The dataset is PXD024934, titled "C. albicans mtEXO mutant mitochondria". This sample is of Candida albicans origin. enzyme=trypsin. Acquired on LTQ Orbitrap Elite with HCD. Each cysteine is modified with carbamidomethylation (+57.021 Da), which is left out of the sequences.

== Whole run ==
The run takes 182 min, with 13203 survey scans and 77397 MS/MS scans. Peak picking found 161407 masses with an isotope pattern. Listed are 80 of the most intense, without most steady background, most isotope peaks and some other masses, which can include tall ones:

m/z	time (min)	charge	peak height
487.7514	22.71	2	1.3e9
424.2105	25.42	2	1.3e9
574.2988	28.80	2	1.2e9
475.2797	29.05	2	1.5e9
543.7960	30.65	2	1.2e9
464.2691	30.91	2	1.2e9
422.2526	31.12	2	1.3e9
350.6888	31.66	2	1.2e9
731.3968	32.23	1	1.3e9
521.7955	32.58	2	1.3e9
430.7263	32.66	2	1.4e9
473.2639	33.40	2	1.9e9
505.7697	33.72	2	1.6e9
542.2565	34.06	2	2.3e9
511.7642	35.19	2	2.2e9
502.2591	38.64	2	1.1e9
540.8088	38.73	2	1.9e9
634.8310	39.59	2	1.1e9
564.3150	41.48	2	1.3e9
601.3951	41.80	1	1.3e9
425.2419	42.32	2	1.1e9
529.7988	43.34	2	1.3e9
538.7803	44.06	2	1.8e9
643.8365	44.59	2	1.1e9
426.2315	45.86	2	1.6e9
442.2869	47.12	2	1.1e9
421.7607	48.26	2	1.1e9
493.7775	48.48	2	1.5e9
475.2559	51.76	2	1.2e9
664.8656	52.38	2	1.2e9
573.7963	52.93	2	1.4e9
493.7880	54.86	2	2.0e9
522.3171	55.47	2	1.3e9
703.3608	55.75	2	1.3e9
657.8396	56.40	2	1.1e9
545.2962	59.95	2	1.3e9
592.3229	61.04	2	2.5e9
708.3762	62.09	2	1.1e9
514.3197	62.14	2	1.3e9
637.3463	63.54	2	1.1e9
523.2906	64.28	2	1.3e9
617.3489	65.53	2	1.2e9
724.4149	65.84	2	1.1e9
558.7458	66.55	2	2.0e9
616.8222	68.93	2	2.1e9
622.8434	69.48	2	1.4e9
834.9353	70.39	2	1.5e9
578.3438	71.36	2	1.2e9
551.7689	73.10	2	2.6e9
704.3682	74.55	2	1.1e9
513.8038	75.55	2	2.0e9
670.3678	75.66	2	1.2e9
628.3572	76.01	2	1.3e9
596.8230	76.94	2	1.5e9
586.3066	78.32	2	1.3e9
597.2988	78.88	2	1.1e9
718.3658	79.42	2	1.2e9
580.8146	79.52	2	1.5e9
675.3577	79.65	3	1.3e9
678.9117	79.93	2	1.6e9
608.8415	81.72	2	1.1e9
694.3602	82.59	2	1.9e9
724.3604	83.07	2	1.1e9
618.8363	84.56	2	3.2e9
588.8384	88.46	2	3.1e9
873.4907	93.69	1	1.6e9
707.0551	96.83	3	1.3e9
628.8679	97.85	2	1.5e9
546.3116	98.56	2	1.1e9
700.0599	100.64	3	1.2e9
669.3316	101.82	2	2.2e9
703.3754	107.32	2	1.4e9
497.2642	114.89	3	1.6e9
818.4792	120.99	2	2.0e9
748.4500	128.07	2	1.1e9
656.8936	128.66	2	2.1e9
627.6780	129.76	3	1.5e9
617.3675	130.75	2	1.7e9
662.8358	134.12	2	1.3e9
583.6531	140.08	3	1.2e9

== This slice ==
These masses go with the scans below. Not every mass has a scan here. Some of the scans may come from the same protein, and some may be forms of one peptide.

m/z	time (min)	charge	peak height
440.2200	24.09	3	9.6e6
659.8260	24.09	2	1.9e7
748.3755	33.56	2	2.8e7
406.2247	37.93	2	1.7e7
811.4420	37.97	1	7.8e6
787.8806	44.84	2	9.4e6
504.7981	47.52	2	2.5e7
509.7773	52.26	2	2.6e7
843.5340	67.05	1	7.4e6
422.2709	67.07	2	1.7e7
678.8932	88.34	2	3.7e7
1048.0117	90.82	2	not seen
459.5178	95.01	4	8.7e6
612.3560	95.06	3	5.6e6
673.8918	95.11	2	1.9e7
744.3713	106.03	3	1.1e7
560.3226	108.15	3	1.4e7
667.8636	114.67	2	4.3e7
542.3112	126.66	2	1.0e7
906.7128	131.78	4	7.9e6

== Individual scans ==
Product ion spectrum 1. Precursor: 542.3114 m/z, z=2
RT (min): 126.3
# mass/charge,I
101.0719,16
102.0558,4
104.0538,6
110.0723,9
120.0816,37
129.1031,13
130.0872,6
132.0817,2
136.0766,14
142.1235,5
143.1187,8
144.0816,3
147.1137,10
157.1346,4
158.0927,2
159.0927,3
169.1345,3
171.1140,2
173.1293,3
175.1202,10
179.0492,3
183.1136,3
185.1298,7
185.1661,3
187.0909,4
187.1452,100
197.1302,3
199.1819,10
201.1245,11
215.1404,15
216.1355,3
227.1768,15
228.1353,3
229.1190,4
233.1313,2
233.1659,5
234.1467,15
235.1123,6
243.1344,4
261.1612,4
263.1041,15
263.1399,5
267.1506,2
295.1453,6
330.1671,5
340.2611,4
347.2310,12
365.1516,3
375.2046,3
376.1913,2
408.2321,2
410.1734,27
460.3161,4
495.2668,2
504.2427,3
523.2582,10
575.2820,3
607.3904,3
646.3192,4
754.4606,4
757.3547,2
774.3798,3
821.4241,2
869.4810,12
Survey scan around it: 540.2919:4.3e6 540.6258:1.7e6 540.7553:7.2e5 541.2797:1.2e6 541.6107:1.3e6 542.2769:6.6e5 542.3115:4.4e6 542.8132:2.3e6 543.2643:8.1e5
Rank 1: TLDFFIISK
Chance of being right: 0.99
Protein: Signal recognition particle receptor subunit alpha homolog (SRP101, A0A1D8PP06)
Peak annotations: 120.08 -> F immonium | 129.10 -> y1-H2O | 130.09 -> y1-NH3 | 147.11 -> y1 | 173.13 -> internal IS-CO | 183.11 -> internal IS-H2O | 187.15 -> a2 | 197.13 -> b2-H2O | 199.18 -> internal II-CO | 201.12 -> internal IS | 215.14 -> b2 | 216.14 -> y2-H2O | 227.18 -> internal II | 229.12 -> internal LD | 233.17 -> internal FI-CO | 234.15 -> y2 | 261.16 -> internal FI | 263.10 -> internal DF | 267.15 -> internal FF-CO | 295.15 -> internal FF | 330.17 -> b3 | 347.23 -> y3 | 376.19 -> internal LDF | 408.23 -> internal FFI | 410.17 -> internal DFF | 460.32 -> y4 | 523.26 -> internal LDFF | 607.39 -> y5 | 754.46 -> y6 | 869.48 -> y7

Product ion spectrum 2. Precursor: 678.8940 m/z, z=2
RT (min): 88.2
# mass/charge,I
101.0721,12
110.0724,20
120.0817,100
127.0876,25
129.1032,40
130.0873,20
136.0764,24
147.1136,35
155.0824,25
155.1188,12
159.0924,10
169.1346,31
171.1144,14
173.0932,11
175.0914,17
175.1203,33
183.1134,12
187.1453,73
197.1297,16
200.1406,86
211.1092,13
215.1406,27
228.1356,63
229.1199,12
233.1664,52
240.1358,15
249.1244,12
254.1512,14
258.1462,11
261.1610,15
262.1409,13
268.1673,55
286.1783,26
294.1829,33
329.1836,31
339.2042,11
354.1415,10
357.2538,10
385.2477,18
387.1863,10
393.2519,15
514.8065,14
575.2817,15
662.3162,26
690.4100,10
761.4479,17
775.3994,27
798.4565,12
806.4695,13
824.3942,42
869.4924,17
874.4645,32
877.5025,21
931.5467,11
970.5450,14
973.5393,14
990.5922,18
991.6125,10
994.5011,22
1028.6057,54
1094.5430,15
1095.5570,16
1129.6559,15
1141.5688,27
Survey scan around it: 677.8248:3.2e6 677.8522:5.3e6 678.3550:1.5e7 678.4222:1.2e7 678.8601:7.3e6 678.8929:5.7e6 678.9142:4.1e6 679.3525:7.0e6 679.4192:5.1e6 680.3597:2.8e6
Rank 1: NITPGIATTIIDK
Chance of being right: 0.99
Protein: Signal recognition particle receptor subunit alpha homolog (SRP101, A0A1D8PP06)
Peak annotations: 129.10 -> y1-H2O | 130.09 -> y1-NH3 | 147.11 -> y1 | 200.14 -> a2 | 211.11 -> b2-NH3 | 228.14 -> b2 | 262.14 -> y2 | 268.17 -> internal PGI | 286.18 -> internal IAT | 329.18 -> b3 | 339.20 -> internal PGIA | 514.81 -> y10^2+ | 690.41 -> y6 | 761.45 -> y7 | 931.55 -> y9 | 1028.61 -> y10 | 1129.66 -> y11

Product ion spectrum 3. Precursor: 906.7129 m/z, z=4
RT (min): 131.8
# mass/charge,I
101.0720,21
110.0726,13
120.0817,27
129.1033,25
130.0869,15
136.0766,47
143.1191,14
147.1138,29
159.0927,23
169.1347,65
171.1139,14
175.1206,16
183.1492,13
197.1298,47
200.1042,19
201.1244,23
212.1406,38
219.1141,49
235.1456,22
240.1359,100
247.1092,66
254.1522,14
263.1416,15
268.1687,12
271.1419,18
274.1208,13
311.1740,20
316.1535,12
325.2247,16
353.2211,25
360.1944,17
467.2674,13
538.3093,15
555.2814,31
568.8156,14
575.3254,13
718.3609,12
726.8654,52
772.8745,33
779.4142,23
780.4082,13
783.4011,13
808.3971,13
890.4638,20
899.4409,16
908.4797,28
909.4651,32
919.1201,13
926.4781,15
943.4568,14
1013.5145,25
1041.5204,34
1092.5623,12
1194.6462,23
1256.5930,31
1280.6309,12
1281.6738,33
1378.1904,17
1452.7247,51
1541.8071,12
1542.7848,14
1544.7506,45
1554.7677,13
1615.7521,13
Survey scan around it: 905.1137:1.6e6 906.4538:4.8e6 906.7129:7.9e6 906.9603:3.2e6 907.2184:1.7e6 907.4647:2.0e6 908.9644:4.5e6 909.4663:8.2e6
Rank 1: unidentified

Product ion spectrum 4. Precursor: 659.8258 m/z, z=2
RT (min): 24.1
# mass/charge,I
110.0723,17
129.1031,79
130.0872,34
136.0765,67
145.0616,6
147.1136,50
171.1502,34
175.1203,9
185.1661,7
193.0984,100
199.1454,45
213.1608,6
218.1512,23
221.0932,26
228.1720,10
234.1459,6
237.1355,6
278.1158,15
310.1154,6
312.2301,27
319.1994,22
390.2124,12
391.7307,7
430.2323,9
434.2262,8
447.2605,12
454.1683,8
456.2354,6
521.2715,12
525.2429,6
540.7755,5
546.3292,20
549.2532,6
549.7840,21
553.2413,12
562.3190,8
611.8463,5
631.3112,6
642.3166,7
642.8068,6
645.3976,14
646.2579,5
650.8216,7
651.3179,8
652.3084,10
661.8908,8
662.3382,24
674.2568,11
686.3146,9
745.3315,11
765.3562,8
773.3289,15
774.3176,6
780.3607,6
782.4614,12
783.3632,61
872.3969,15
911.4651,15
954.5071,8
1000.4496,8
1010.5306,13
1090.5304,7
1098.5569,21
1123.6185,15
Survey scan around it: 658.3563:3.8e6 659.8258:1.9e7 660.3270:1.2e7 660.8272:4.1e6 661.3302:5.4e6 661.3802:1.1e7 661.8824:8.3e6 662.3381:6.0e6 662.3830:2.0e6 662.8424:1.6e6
Rank 1: GYGSGDHVVQTAK
Chance of being right: 0.99
Protein: Signal recognition particle receptor subunit alpha homolog (SRP101, A0A1D8PP06)
Peak annotations: 110.07 -> H immonium | 129.10 -> y1-H2O | 130.09 -> y1-NH3 | 136.08 -> Y immonium | 145.06 -> internal GS | 147.11 -> y1 | 171.15 -> internal VV-CO | 193.10 -> a2 | 199.15 -> internal VV | 218.15 -> y2 | 221.09 -> b2 | 237.14 -> internal HV | 278.12 -> b3 | 310.12 -> internal GDH | 319.20 -> y3 | 391.73 -> y7^2+ | 430.23 -> y4-NH3 | 447.26 -> y4 | 521.27 -> y10^2+ | 540.78 -> y11-H2O^2+ | 546.33 -> y5 | 549.78 -> y11^2+ | 631.31 -> y12^2+ | 645.40 -> y6 | 646.26 -> a7 | 650.82 -> p-H2O^2+ | 651.32 -> p-NH3^2+ | 674.26 -> b7 | 745.33 -> a8 | 773.33 -> b8 | 782.46 -> y7 | 872.40 -> b9 | 954.51 -> y9 | 1000.45 -> b10 | 1098.56 -> y11

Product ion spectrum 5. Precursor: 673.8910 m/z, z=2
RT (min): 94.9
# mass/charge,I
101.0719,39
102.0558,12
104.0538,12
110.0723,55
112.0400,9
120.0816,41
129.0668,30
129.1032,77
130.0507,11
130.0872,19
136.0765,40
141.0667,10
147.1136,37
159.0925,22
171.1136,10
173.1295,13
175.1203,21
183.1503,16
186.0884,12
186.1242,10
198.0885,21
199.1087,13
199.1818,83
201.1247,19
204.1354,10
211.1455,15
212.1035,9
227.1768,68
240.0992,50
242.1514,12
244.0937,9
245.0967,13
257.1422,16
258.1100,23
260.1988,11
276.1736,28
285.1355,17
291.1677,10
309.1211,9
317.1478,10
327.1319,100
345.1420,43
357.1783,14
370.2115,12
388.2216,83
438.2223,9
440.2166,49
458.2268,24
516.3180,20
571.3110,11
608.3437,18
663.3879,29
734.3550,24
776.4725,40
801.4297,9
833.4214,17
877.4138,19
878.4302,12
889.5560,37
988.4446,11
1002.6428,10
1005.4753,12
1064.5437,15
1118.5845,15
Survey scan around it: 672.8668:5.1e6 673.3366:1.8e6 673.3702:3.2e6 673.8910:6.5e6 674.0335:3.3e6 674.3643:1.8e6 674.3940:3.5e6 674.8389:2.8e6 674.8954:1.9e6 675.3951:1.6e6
Rank 1: [+42.0106]-SQSLIIFKPSGK
Chance of being right: 0.99
Protein: Signal recognition particle receptor subunit alpha homolog (SRP101, A0A1D8PP06)
Peak annotations: 101.07 -> Q immonium | 102.06 -> a1 | 120.08 -> F immonium | 129.10 -> y1-H2O | 130.05 -> b1 | 130.09 -> y1-NH3 | 147.11 -> y1 | 173.13 -> internal SL-CO | 186.12 -> y2-H2O | 199.18 -> internal LI-CO | 201.12 -> internal SL | 204.14 -> y2 | 227.18 -> internal LI | 240.10 -> b2-H2O | 258.11 -> b2 | 276.17 -> internal FK | 291.17 -> y3 | 317.15 -> a3 | 327.13 -> b3-H2O | 345.14 -> b3 | 370.21 -> y4-H2O | 388.22 -> y4 | 440.22 -> b4-H2O | 458.23 -> b4 | 516.32 -> y5 | 571.31 -> b5 | 663.39 -> y6 | 776.47 -> y7 | 889.56 -> y8 | 1002.64 -> y9

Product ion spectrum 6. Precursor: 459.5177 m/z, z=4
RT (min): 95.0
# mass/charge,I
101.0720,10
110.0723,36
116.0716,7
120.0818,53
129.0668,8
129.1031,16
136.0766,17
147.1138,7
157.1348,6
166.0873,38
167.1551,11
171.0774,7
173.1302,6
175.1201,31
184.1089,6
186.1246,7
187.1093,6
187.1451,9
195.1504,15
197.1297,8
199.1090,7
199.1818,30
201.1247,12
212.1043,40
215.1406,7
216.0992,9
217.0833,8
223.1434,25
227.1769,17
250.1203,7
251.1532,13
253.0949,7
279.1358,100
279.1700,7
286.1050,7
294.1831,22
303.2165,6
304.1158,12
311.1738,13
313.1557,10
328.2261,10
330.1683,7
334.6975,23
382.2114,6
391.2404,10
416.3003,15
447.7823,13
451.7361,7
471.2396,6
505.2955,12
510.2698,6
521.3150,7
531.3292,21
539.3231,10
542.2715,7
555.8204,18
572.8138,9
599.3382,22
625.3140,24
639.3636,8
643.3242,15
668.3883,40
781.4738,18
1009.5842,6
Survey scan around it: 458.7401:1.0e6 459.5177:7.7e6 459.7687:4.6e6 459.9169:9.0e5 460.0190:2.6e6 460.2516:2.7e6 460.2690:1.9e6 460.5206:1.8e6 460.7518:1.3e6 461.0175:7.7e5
Rank 1: ILTPNVSTDLLHDIKR
Chance of being right: 0.99
Protein: Signal recognition particle receptor subunit alpha homolog (SRP101, A0A1D8PP06)
Peak annotations: 110.07 -> H immonium | 175.12 -> y1 | 199.18 -> a2 | 227.18 -> b2 | 286.11 -> internal STD-H2O | 303.22 -> y2 | 304.12 -> internal STD | 311.17 -> internal PNV | 328.23 -> b3 | 330.17 -> internal TDL | 334.70 -> y5^2+ | 391.24 -> y6^2+ | 416.30 -> y3 | 447.78 -> y7^2+ | 505.30 -> y8^2+ | 521.32 -> b5-H2O | 531.33 -> y4 | 539.32 -> b5 | 555.82 -> y9^2+ | 599.34 -> y10^2+ | 668.39 -> y5 | 781.47 -> y6 | 1009.58 -> y8

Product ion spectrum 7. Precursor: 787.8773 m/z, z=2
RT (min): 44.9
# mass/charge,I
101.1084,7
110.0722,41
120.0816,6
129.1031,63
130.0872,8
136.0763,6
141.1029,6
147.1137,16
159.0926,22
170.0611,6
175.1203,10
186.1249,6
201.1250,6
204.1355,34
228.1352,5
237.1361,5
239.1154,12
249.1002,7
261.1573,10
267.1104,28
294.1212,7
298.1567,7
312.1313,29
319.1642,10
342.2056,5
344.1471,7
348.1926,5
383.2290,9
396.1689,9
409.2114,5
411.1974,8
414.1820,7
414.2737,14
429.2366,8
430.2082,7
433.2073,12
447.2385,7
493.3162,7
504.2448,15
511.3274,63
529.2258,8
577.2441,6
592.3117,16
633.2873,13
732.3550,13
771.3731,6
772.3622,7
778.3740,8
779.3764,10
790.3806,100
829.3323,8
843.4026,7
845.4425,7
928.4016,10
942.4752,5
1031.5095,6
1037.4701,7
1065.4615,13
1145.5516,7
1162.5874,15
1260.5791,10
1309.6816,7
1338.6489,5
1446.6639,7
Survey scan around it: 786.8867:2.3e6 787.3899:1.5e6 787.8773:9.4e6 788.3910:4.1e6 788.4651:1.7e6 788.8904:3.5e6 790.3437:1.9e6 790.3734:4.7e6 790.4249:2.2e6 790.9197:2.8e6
Rank 1: KWDNGEIVEANDGK
Chance of being right: 0.99
Protein: Signal recognition particle receptor subunit alpha homolog (SRP101, A0A1D8PP06)
Peak annotations: 101.11 -> a1 | 129.10 -> y1-H2O | 130.09 -> y1-NH3 | 147.11 -> y1 | 159.09 -> W immonium | 186.12 -> y2-H2O | 204.14 -> y2 | 298.16 -> b2-NH3 | 319.16 -> y3 | 342.21 -> internal EIV | 430.21 -> b3 | 433.21 -> y4 | 504.24 -> y5 | 633.29 -> y6 | 732.36 -> y7 | 843.40 -> b7 | 845.44 -> y8 | 942.48 -> b8 | 1031.51 -> y10 | 1145.55 -> y11 | 1260.58 -> y12 | 1446.66 -> y13

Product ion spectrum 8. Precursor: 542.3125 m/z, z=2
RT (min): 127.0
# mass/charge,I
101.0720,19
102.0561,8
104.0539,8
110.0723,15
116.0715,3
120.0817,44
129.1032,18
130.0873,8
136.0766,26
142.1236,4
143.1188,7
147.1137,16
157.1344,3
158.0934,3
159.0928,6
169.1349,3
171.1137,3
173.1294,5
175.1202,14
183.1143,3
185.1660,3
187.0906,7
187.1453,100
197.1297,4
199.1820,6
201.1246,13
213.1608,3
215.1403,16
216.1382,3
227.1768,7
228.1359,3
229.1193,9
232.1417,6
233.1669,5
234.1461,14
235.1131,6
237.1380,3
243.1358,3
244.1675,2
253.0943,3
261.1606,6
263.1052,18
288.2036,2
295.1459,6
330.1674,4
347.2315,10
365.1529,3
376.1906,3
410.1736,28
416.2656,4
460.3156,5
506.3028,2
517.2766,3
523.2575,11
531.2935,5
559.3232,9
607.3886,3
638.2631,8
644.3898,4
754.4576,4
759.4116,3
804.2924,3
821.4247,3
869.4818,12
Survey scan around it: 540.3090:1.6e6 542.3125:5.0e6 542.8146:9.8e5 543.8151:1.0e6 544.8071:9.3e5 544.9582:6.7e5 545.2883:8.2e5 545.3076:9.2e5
Same precursor as scan 1. The peaks in common include scan 1's b3, y1, y2, y3, y4, y5, y6 and y7.
Rank 1: TLDFFIISK
Chance of being right: 0.99
Protein: Signal recognition particle receptor subunit alpha homolog (SRP101, A0A1D8PP06)
Peak annotations: 120.08 -> F immonium | 129.10 -> y1-H2O | 130.09 -> y1-NH3 | 147.11 -> y1 | 173.13 -> internal IS-CO | 183.11 -> internal IS-H2O | 187.15 -> a2 | 197.13 -> b2-H2O | 199.18 -> internal II-CO | 201.12 -> internal IS | 215.14 -> b2 | 216.14 -> y2-H2O | 227.18 -> internal II | 229.12 -> internal LD | 233.17 -> internal FI-CO | 234.15 -> y2 | 261.16 -> internal FI | 263.11 -> internal DF | 295.15 -> internal FF | 330.17 -> b3 | 347.23 -> y3 | 376.19 -> internal LDF | 410.17 -> internal DFF | 460.32 -> y4 | 523.26 -> internal LDFF | 607.39 -> y5 | 754.46 -> y6 | 869.48 -> y7

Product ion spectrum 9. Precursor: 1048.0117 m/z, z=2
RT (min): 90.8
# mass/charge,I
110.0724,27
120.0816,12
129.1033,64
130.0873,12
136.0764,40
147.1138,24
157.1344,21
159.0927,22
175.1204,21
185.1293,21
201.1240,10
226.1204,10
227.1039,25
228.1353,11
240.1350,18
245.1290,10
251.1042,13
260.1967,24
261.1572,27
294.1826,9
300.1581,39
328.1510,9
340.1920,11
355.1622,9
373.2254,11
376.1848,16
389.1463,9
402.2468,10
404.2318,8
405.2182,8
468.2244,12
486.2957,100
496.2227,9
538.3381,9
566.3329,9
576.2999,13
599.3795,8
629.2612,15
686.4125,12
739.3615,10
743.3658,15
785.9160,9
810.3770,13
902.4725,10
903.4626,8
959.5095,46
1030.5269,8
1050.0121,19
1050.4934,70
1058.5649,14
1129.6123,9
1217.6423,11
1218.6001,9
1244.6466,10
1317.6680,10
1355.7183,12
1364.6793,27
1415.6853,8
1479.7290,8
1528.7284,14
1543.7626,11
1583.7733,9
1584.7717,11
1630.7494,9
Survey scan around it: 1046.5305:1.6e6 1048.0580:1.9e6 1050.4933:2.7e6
Rank 1: ALDYSGNQDAVGSESLPELK with an M+2 precursor
Chance of being right: 0.99
Protein: Signal recognition particle receptor subunit alpha homolog (SRP101, A0A1D8PP06)
Peak annotations: 129.10 -> y1-H2O | 130.09 -> y1-NH3 | 136.08 -> Y immonium | 147.11 -> y1 | 157.13 -> a2 | 185.13 -> b2 | 228.14 -> internal AVG | 260.20 -> y2 | 300.16 -> b3 | 486.30 -> y4 | 599.38 -> y5 | 686.41 -> y6 | 902.47 -> y8 | 959.51 -> y9 | 1058.56 -> y10 | 1129.61 -> y11 | 1244.65 -> y12 | 1543.76 -> y15

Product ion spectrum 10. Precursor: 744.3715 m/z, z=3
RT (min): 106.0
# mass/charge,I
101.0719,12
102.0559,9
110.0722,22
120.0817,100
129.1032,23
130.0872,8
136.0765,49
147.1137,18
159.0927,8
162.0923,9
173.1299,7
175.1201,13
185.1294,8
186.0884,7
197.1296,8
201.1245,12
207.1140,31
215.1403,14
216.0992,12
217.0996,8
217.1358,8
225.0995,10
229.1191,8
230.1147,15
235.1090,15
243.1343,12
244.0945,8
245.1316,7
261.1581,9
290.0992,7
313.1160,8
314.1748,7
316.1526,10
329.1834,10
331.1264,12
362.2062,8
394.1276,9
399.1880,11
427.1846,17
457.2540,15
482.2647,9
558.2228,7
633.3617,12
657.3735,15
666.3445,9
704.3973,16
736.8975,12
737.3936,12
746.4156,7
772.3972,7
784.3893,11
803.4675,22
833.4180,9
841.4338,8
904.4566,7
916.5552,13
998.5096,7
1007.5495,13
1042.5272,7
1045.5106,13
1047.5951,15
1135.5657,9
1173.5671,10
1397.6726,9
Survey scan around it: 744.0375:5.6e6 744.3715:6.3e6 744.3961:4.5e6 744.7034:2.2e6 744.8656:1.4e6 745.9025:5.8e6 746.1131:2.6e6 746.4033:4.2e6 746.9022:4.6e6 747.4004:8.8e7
Rank 1: no confident match

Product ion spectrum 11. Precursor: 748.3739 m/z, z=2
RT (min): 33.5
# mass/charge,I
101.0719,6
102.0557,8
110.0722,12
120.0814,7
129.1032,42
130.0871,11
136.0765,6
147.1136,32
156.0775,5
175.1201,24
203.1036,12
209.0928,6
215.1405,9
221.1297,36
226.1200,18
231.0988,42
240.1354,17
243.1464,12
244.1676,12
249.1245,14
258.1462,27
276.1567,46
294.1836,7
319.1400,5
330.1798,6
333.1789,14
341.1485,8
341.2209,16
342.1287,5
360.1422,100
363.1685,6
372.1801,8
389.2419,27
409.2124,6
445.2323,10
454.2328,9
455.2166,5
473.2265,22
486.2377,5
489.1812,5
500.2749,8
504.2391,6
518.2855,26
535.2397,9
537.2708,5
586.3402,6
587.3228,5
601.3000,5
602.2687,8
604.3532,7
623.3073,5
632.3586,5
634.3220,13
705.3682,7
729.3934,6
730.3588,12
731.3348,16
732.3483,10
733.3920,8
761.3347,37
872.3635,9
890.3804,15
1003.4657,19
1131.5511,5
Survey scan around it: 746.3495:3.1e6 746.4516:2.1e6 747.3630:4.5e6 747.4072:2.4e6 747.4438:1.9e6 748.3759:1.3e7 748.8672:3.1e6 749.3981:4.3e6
Rank 1: TFNKLEPESDGEK with an M+2 precursor
Chance of being right: 0.90
Protein: Signal recognition particle receptor subunit alpha homolog (SRP101, A0A1D8PP06)
Peak annotations: 102.06 -> E immonium | 120.08 -> F immonium | 129.10 -> y1-H2O | 130.09 -> y1-NH3 | 147.11 -> y1 | 221.13 -> a2 | 249.12 -> b2 | 258.15 -> y2-H2O | 276.16 -> y2 | 333.18 -> y3 | 363.17 -> b3 | 535.24 -> y5 | 586.34 -> b5-H2O | 587.32 -> b5-NH3 | 604.35 -> b5 | 623.31 -> y11^2+ | 733.39 -> b6 | 761.33 -> y7 | 872.36 -> y8-H2O | 890.38 -> y8 | 1003.47 -> y9 | 1131.55 -> y10

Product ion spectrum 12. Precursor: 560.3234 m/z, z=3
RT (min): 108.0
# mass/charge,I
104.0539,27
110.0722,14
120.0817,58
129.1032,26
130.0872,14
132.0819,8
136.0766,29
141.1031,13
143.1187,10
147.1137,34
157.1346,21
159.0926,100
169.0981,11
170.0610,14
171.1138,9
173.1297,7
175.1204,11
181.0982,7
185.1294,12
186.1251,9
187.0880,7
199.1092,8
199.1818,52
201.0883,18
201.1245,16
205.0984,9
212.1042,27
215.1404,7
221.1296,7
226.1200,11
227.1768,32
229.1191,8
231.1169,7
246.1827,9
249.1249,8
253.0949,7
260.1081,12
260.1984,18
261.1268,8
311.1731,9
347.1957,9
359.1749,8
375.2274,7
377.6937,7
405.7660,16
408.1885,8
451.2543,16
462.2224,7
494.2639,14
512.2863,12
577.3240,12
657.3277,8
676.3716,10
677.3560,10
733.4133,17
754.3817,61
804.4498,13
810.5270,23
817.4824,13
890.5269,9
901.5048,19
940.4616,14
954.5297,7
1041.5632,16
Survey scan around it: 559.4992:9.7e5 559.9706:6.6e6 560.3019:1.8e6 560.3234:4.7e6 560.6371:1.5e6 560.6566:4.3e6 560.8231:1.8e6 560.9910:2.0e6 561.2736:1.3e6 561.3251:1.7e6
Compared with scan 6, the neutral mass is about 156.09 Da lighter. The peaks in common include that scan's b2. Moved by the same mass: scan 6's y4 to 375.23 (y3 here), y5 to 512.29 (y4 here).
Rank 1: ILTPNVSTDLLHDIK
Chance of being right: 0.90
Protein: Signal recognition particle receptor subunit alpha homolog (SRP101, A0A1D8PP06)
Peak annotations: 110.07 -> H immonium | 129.10 -> y1-H2O | 130.09 -> y1-NH3 | 147.11 -> y1 | 199.18 -> a2 | 227.18 -> b2 | 260.20 -> y2 | 311.17 -> internal PNV | 375.23 -> y3 | 512.29 -> y4 | 676.37 -> y12^2+ | 954.53 -> y8 | 1041.56 -> y9
Probably mixed in: AGMVVTFAPAGVTTEVK/3 at m/z 559.97, with 246.18 -> y2 | 260.11 -> b3 | 359.17 -> b4 | 577.32 -> y5 | 733.41 -> y7 | 804.45 -> y8 | 901.50 -> y9

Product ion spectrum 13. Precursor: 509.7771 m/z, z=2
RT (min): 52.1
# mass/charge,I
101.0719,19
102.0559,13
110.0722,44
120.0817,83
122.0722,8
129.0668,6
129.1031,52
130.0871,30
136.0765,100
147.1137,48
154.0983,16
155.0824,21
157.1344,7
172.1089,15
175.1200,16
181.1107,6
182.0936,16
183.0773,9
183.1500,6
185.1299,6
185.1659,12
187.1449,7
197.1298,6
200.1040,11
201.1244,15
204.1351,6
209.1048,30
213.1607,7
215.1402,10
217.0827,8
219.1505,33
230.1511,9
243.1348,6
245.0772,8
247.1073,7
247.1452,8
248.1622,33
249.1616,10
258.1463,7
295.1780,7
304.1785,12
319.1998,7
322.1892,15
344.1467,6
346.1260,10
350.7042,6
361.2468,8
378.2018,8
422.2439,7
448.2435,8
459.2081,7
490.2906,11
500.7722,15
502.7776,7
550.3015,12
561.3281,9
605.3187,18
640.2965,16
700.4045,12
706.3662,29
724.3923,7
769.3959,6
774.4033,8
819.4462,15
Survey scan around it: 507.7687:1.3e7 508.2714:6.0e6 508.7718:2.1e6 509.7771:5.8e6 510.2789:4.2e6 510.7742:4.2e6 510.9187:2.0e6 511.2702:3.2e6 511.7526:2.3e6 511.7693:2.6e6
Rank 1: QALTDELTK
Chance of being right: 0.99
Protein: Signal recognition particle receptor subunit alpha homolog (SRP101, A0A1D8PP06)
Peak annotations: 101.07 -> a1 | 102.06 -> E immonium | 129.10 -> y1-H2O | 130.09 -> y1-NH3 | 147.11 -> y1 | 172.11 -> a2 | 182.09 -> b2-H2O | 183.08 -> b2-NH3 | 200.10 -> b2 | 230.15 -> y2-H2O | 248.16 -> y2 | 295.18 -> b3-H2O | 346.13 -> internal TDE | 361.25 -> y3 | 459.21 -> internal LTDE | 490.29 -> y4 | 500.77 -> p-H2O^2+ | 605.32 -> y5 | 640.30 -> b6-H2O | 706.37 -> y6 | 819.45 -> y7

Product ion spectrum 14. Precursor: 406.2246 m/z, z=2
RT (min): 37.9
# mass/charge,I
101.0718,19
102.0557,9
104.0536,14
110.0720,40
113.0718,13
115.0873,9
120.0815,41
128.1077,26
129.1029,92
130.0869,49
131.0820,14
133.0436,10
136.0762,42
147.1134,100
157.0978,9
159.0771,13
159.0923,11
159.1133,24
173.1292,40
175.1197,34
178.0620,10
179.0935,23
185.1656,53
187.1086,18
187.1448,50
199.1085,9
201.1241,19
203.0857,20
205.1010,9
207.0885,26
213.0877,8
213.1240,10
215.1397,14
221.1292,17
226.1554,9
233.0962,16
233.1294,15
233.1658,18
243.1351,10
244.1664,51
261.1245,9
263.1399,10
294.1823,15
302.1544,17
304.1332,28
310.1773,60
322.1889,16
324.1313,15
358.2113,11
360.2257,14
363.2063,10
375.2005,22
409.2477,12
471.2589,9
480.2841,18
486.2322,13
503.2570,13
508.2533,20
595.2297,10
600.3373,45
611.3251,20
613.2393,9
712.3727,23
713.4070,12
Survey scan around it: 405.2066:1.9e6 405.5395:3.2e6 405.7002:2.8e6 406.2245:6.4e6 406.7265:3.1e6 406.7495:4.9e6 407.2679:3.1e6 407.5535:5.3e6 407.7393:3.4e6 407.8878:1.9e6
Rank 1: VTMAVYK
Chance of being right: 0.99
Protein: Signal recognition particle receptor subunit alpha homolog (SRP101, A0A1D8PP06)
Peak annotations: 104.05 -> M immonium | 129.10 -> y1-H2O | 130.09 -> y1-NH3 | 136.08 -> Y immonium | 147.11 -> y1 | 173.13 -> a2 | 201.12 -> b2 | 302.15 -> internal MAV | 304.13 -> internal TMA | 310.18 -> y2 | 409.25 -> y3 | 480.28 -> y4 | 611.33 -> y5 | 712.37 -> y6

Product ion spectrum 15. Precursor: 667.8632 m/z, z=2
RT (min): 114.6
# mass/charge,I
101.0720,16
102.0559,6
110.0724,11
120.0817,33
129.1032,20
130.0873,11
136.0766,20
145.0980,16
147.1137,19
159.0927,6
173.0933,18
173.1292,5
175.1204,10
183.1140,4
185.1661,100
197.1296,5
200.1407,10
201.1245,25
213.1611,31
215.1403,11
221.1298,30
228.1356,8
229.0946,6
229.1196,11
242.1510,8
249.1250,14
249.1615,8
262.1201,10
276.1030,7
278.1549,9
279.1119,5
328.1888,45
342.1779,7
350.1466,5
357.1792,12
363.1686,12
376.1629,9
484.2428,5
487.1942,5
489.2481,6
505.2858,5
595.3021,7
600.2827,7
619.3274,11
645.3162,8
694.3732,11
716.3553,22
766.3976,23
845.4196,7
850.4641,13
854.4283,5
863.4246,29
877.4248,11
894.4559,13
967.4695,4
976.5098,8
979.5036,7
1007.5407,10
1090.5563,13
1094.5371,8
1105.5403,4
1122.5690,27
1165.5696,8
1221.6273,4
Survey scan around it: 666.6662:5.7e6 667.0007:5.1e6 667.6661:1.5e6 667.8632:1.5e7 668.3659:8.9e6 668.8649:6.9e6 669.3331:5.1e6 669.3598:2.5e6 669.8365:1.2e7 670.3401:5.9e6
Rank 1: LVDLQFNNLMK
Chance of being right: 0.99
Protein: Signal recognition particle receptor subunit alpha homolog (SRP101, A0A1D8PP06)
Peak annotations: 101.07 -> Q immonium | 120.08 -> F immonium | 129.10 -> y1-H2O | 130.09 -> y1-NH3 | 147.11 -> y1 | 185.17 -> a2 | 200.14 -> internal NL-CO | 201.12 -> internal DL-CO | 213.16 -> b2 | 228.14 -> internal NL | 229.09 -> internal NN | 229.12 -> internal DL | 242.15 -> internal LQ | 262.12 -> internal FN | 278.15 -> y2 | 328.19 -> b3 | 342.18 -> internal NNL | 357.18 -> internal DLQ | 376.16 -> internal FNN | 489.25 -> internal FNNL | 505.29 -> y4 | 619.33 -> y5 | 766.40 -> y6 | 877.42 -> y7-NH3 | 894.46 -> y7 | 1007.54 -> y8 | 1105.54 -> y9-NH3 | 1122.57 -> y9 | 1221.63 -> y10

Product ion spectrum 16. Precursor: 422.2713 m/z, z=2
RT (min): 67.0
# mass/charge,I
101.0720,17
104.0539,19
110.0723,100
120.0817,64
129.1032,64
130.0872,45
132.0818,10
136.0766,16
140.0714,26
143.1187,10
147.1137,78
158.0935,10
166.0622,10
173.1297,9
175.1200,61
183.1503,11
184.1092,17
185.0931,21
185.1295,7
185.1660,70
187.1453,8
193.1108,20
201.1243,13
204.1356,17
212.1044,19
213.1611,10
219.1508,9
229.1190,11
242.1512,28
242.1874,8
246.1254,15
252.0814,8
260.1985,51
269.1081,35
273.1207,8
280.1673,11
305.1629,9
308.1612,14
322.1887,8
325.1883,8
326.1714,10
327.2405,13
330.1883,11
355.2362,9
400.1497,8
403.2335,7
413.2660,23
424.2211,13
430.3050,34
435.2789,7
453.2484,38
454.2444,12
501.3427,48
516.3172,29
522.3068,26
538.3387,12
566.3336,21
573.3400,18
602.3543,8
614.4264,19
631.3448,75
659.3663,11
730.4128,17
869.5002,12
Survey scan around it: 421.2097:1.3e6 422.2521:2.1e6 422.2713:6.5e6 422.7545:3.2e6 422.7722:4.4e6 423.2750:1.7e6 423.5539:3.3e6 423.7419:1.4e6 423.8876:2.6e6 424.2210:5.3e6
Rank 1: QTLAGILK
Chance of being right: 0.99
Protein: Signal recognition particle receptor subunit alpha homolog (SRP101, A0A1D8PP06)
Peak annotations: 101.07 -> a1 | 129.10 -> y1-H2O | 130.09 -> y1-NH3 | 147.11 -> y1 | 212.10 -> b2-H2O | 242.15 -> internal LAG | 242.19 -> y2-H2O | 260.20 -> y2 | 325.19 -> b3-H2O | 326.17 -> b3-NH3 | 355.24 -> internal LAGI | 413.27 -> p-H2O^2+ | 430.31 -> y4 | 453.25 -> b5-H2O | 501.34 -> y5 | 566.33 -> b6-H2O | 614.43 -> y6

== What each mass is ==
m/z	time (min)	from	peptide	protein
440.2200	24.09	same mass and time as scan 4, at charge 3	GYGSGDHVVQTAK	SRP101
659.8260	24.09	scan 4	GYGSGDHVVQTAK	SRP101
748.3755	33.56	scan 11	TFNKLEPESDGEK with an M+2 precursor	SRP101
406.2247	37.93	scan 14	VTMAVYK	SRP101
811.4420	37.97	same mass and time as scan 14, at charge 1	VTMAVYK	SRP101
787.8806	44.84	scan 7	KWDNGEIVEANDGK	SRP101
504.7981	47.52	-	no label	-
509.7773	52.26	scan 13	QALTDELTK	SRP101
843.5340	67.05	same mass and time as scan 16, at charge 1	QTLAGILK	SRP101
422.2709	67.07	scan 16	QTLAGILK	SRP101
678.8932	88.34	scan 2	NITPGIATTIIDK	SRP101
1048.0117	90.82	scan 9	ALDYSGNQDAVGSESLPELK with an M+2 precursor	SRP101
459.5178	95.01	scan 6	ILTPNVSTDLLHDIKR	SRP101
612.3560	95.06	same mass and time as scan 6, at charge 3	ILTPNVSTDLLHDIKR	SRP101
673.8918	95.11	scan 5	[+42.0106]-SQSLIIFKPSGK	SRP101
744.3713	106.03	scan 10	no label	-
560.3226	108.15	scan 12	ILTPNVSTDLLHDIK	SRP101
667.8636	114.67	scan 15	LVDLQFNNLMK	SRP101
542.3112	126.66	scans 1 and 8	TLDFFIISK	SRP101
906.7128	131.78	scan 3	no label	-

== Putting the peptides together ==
- Scans 1, 2, 4, 5, 6, 7, 8, 9, 11, 12, 13, 14, 15 and 16: 13 peptides of Signal recognition particle receptor subunit alpha homolog (SRP101, A0A1D8PP06). These scans cover residues 2-13, 81-101, 105-115, 154-187, 259-271, 282-313, 395-407 and 479-487 of its 535 residues.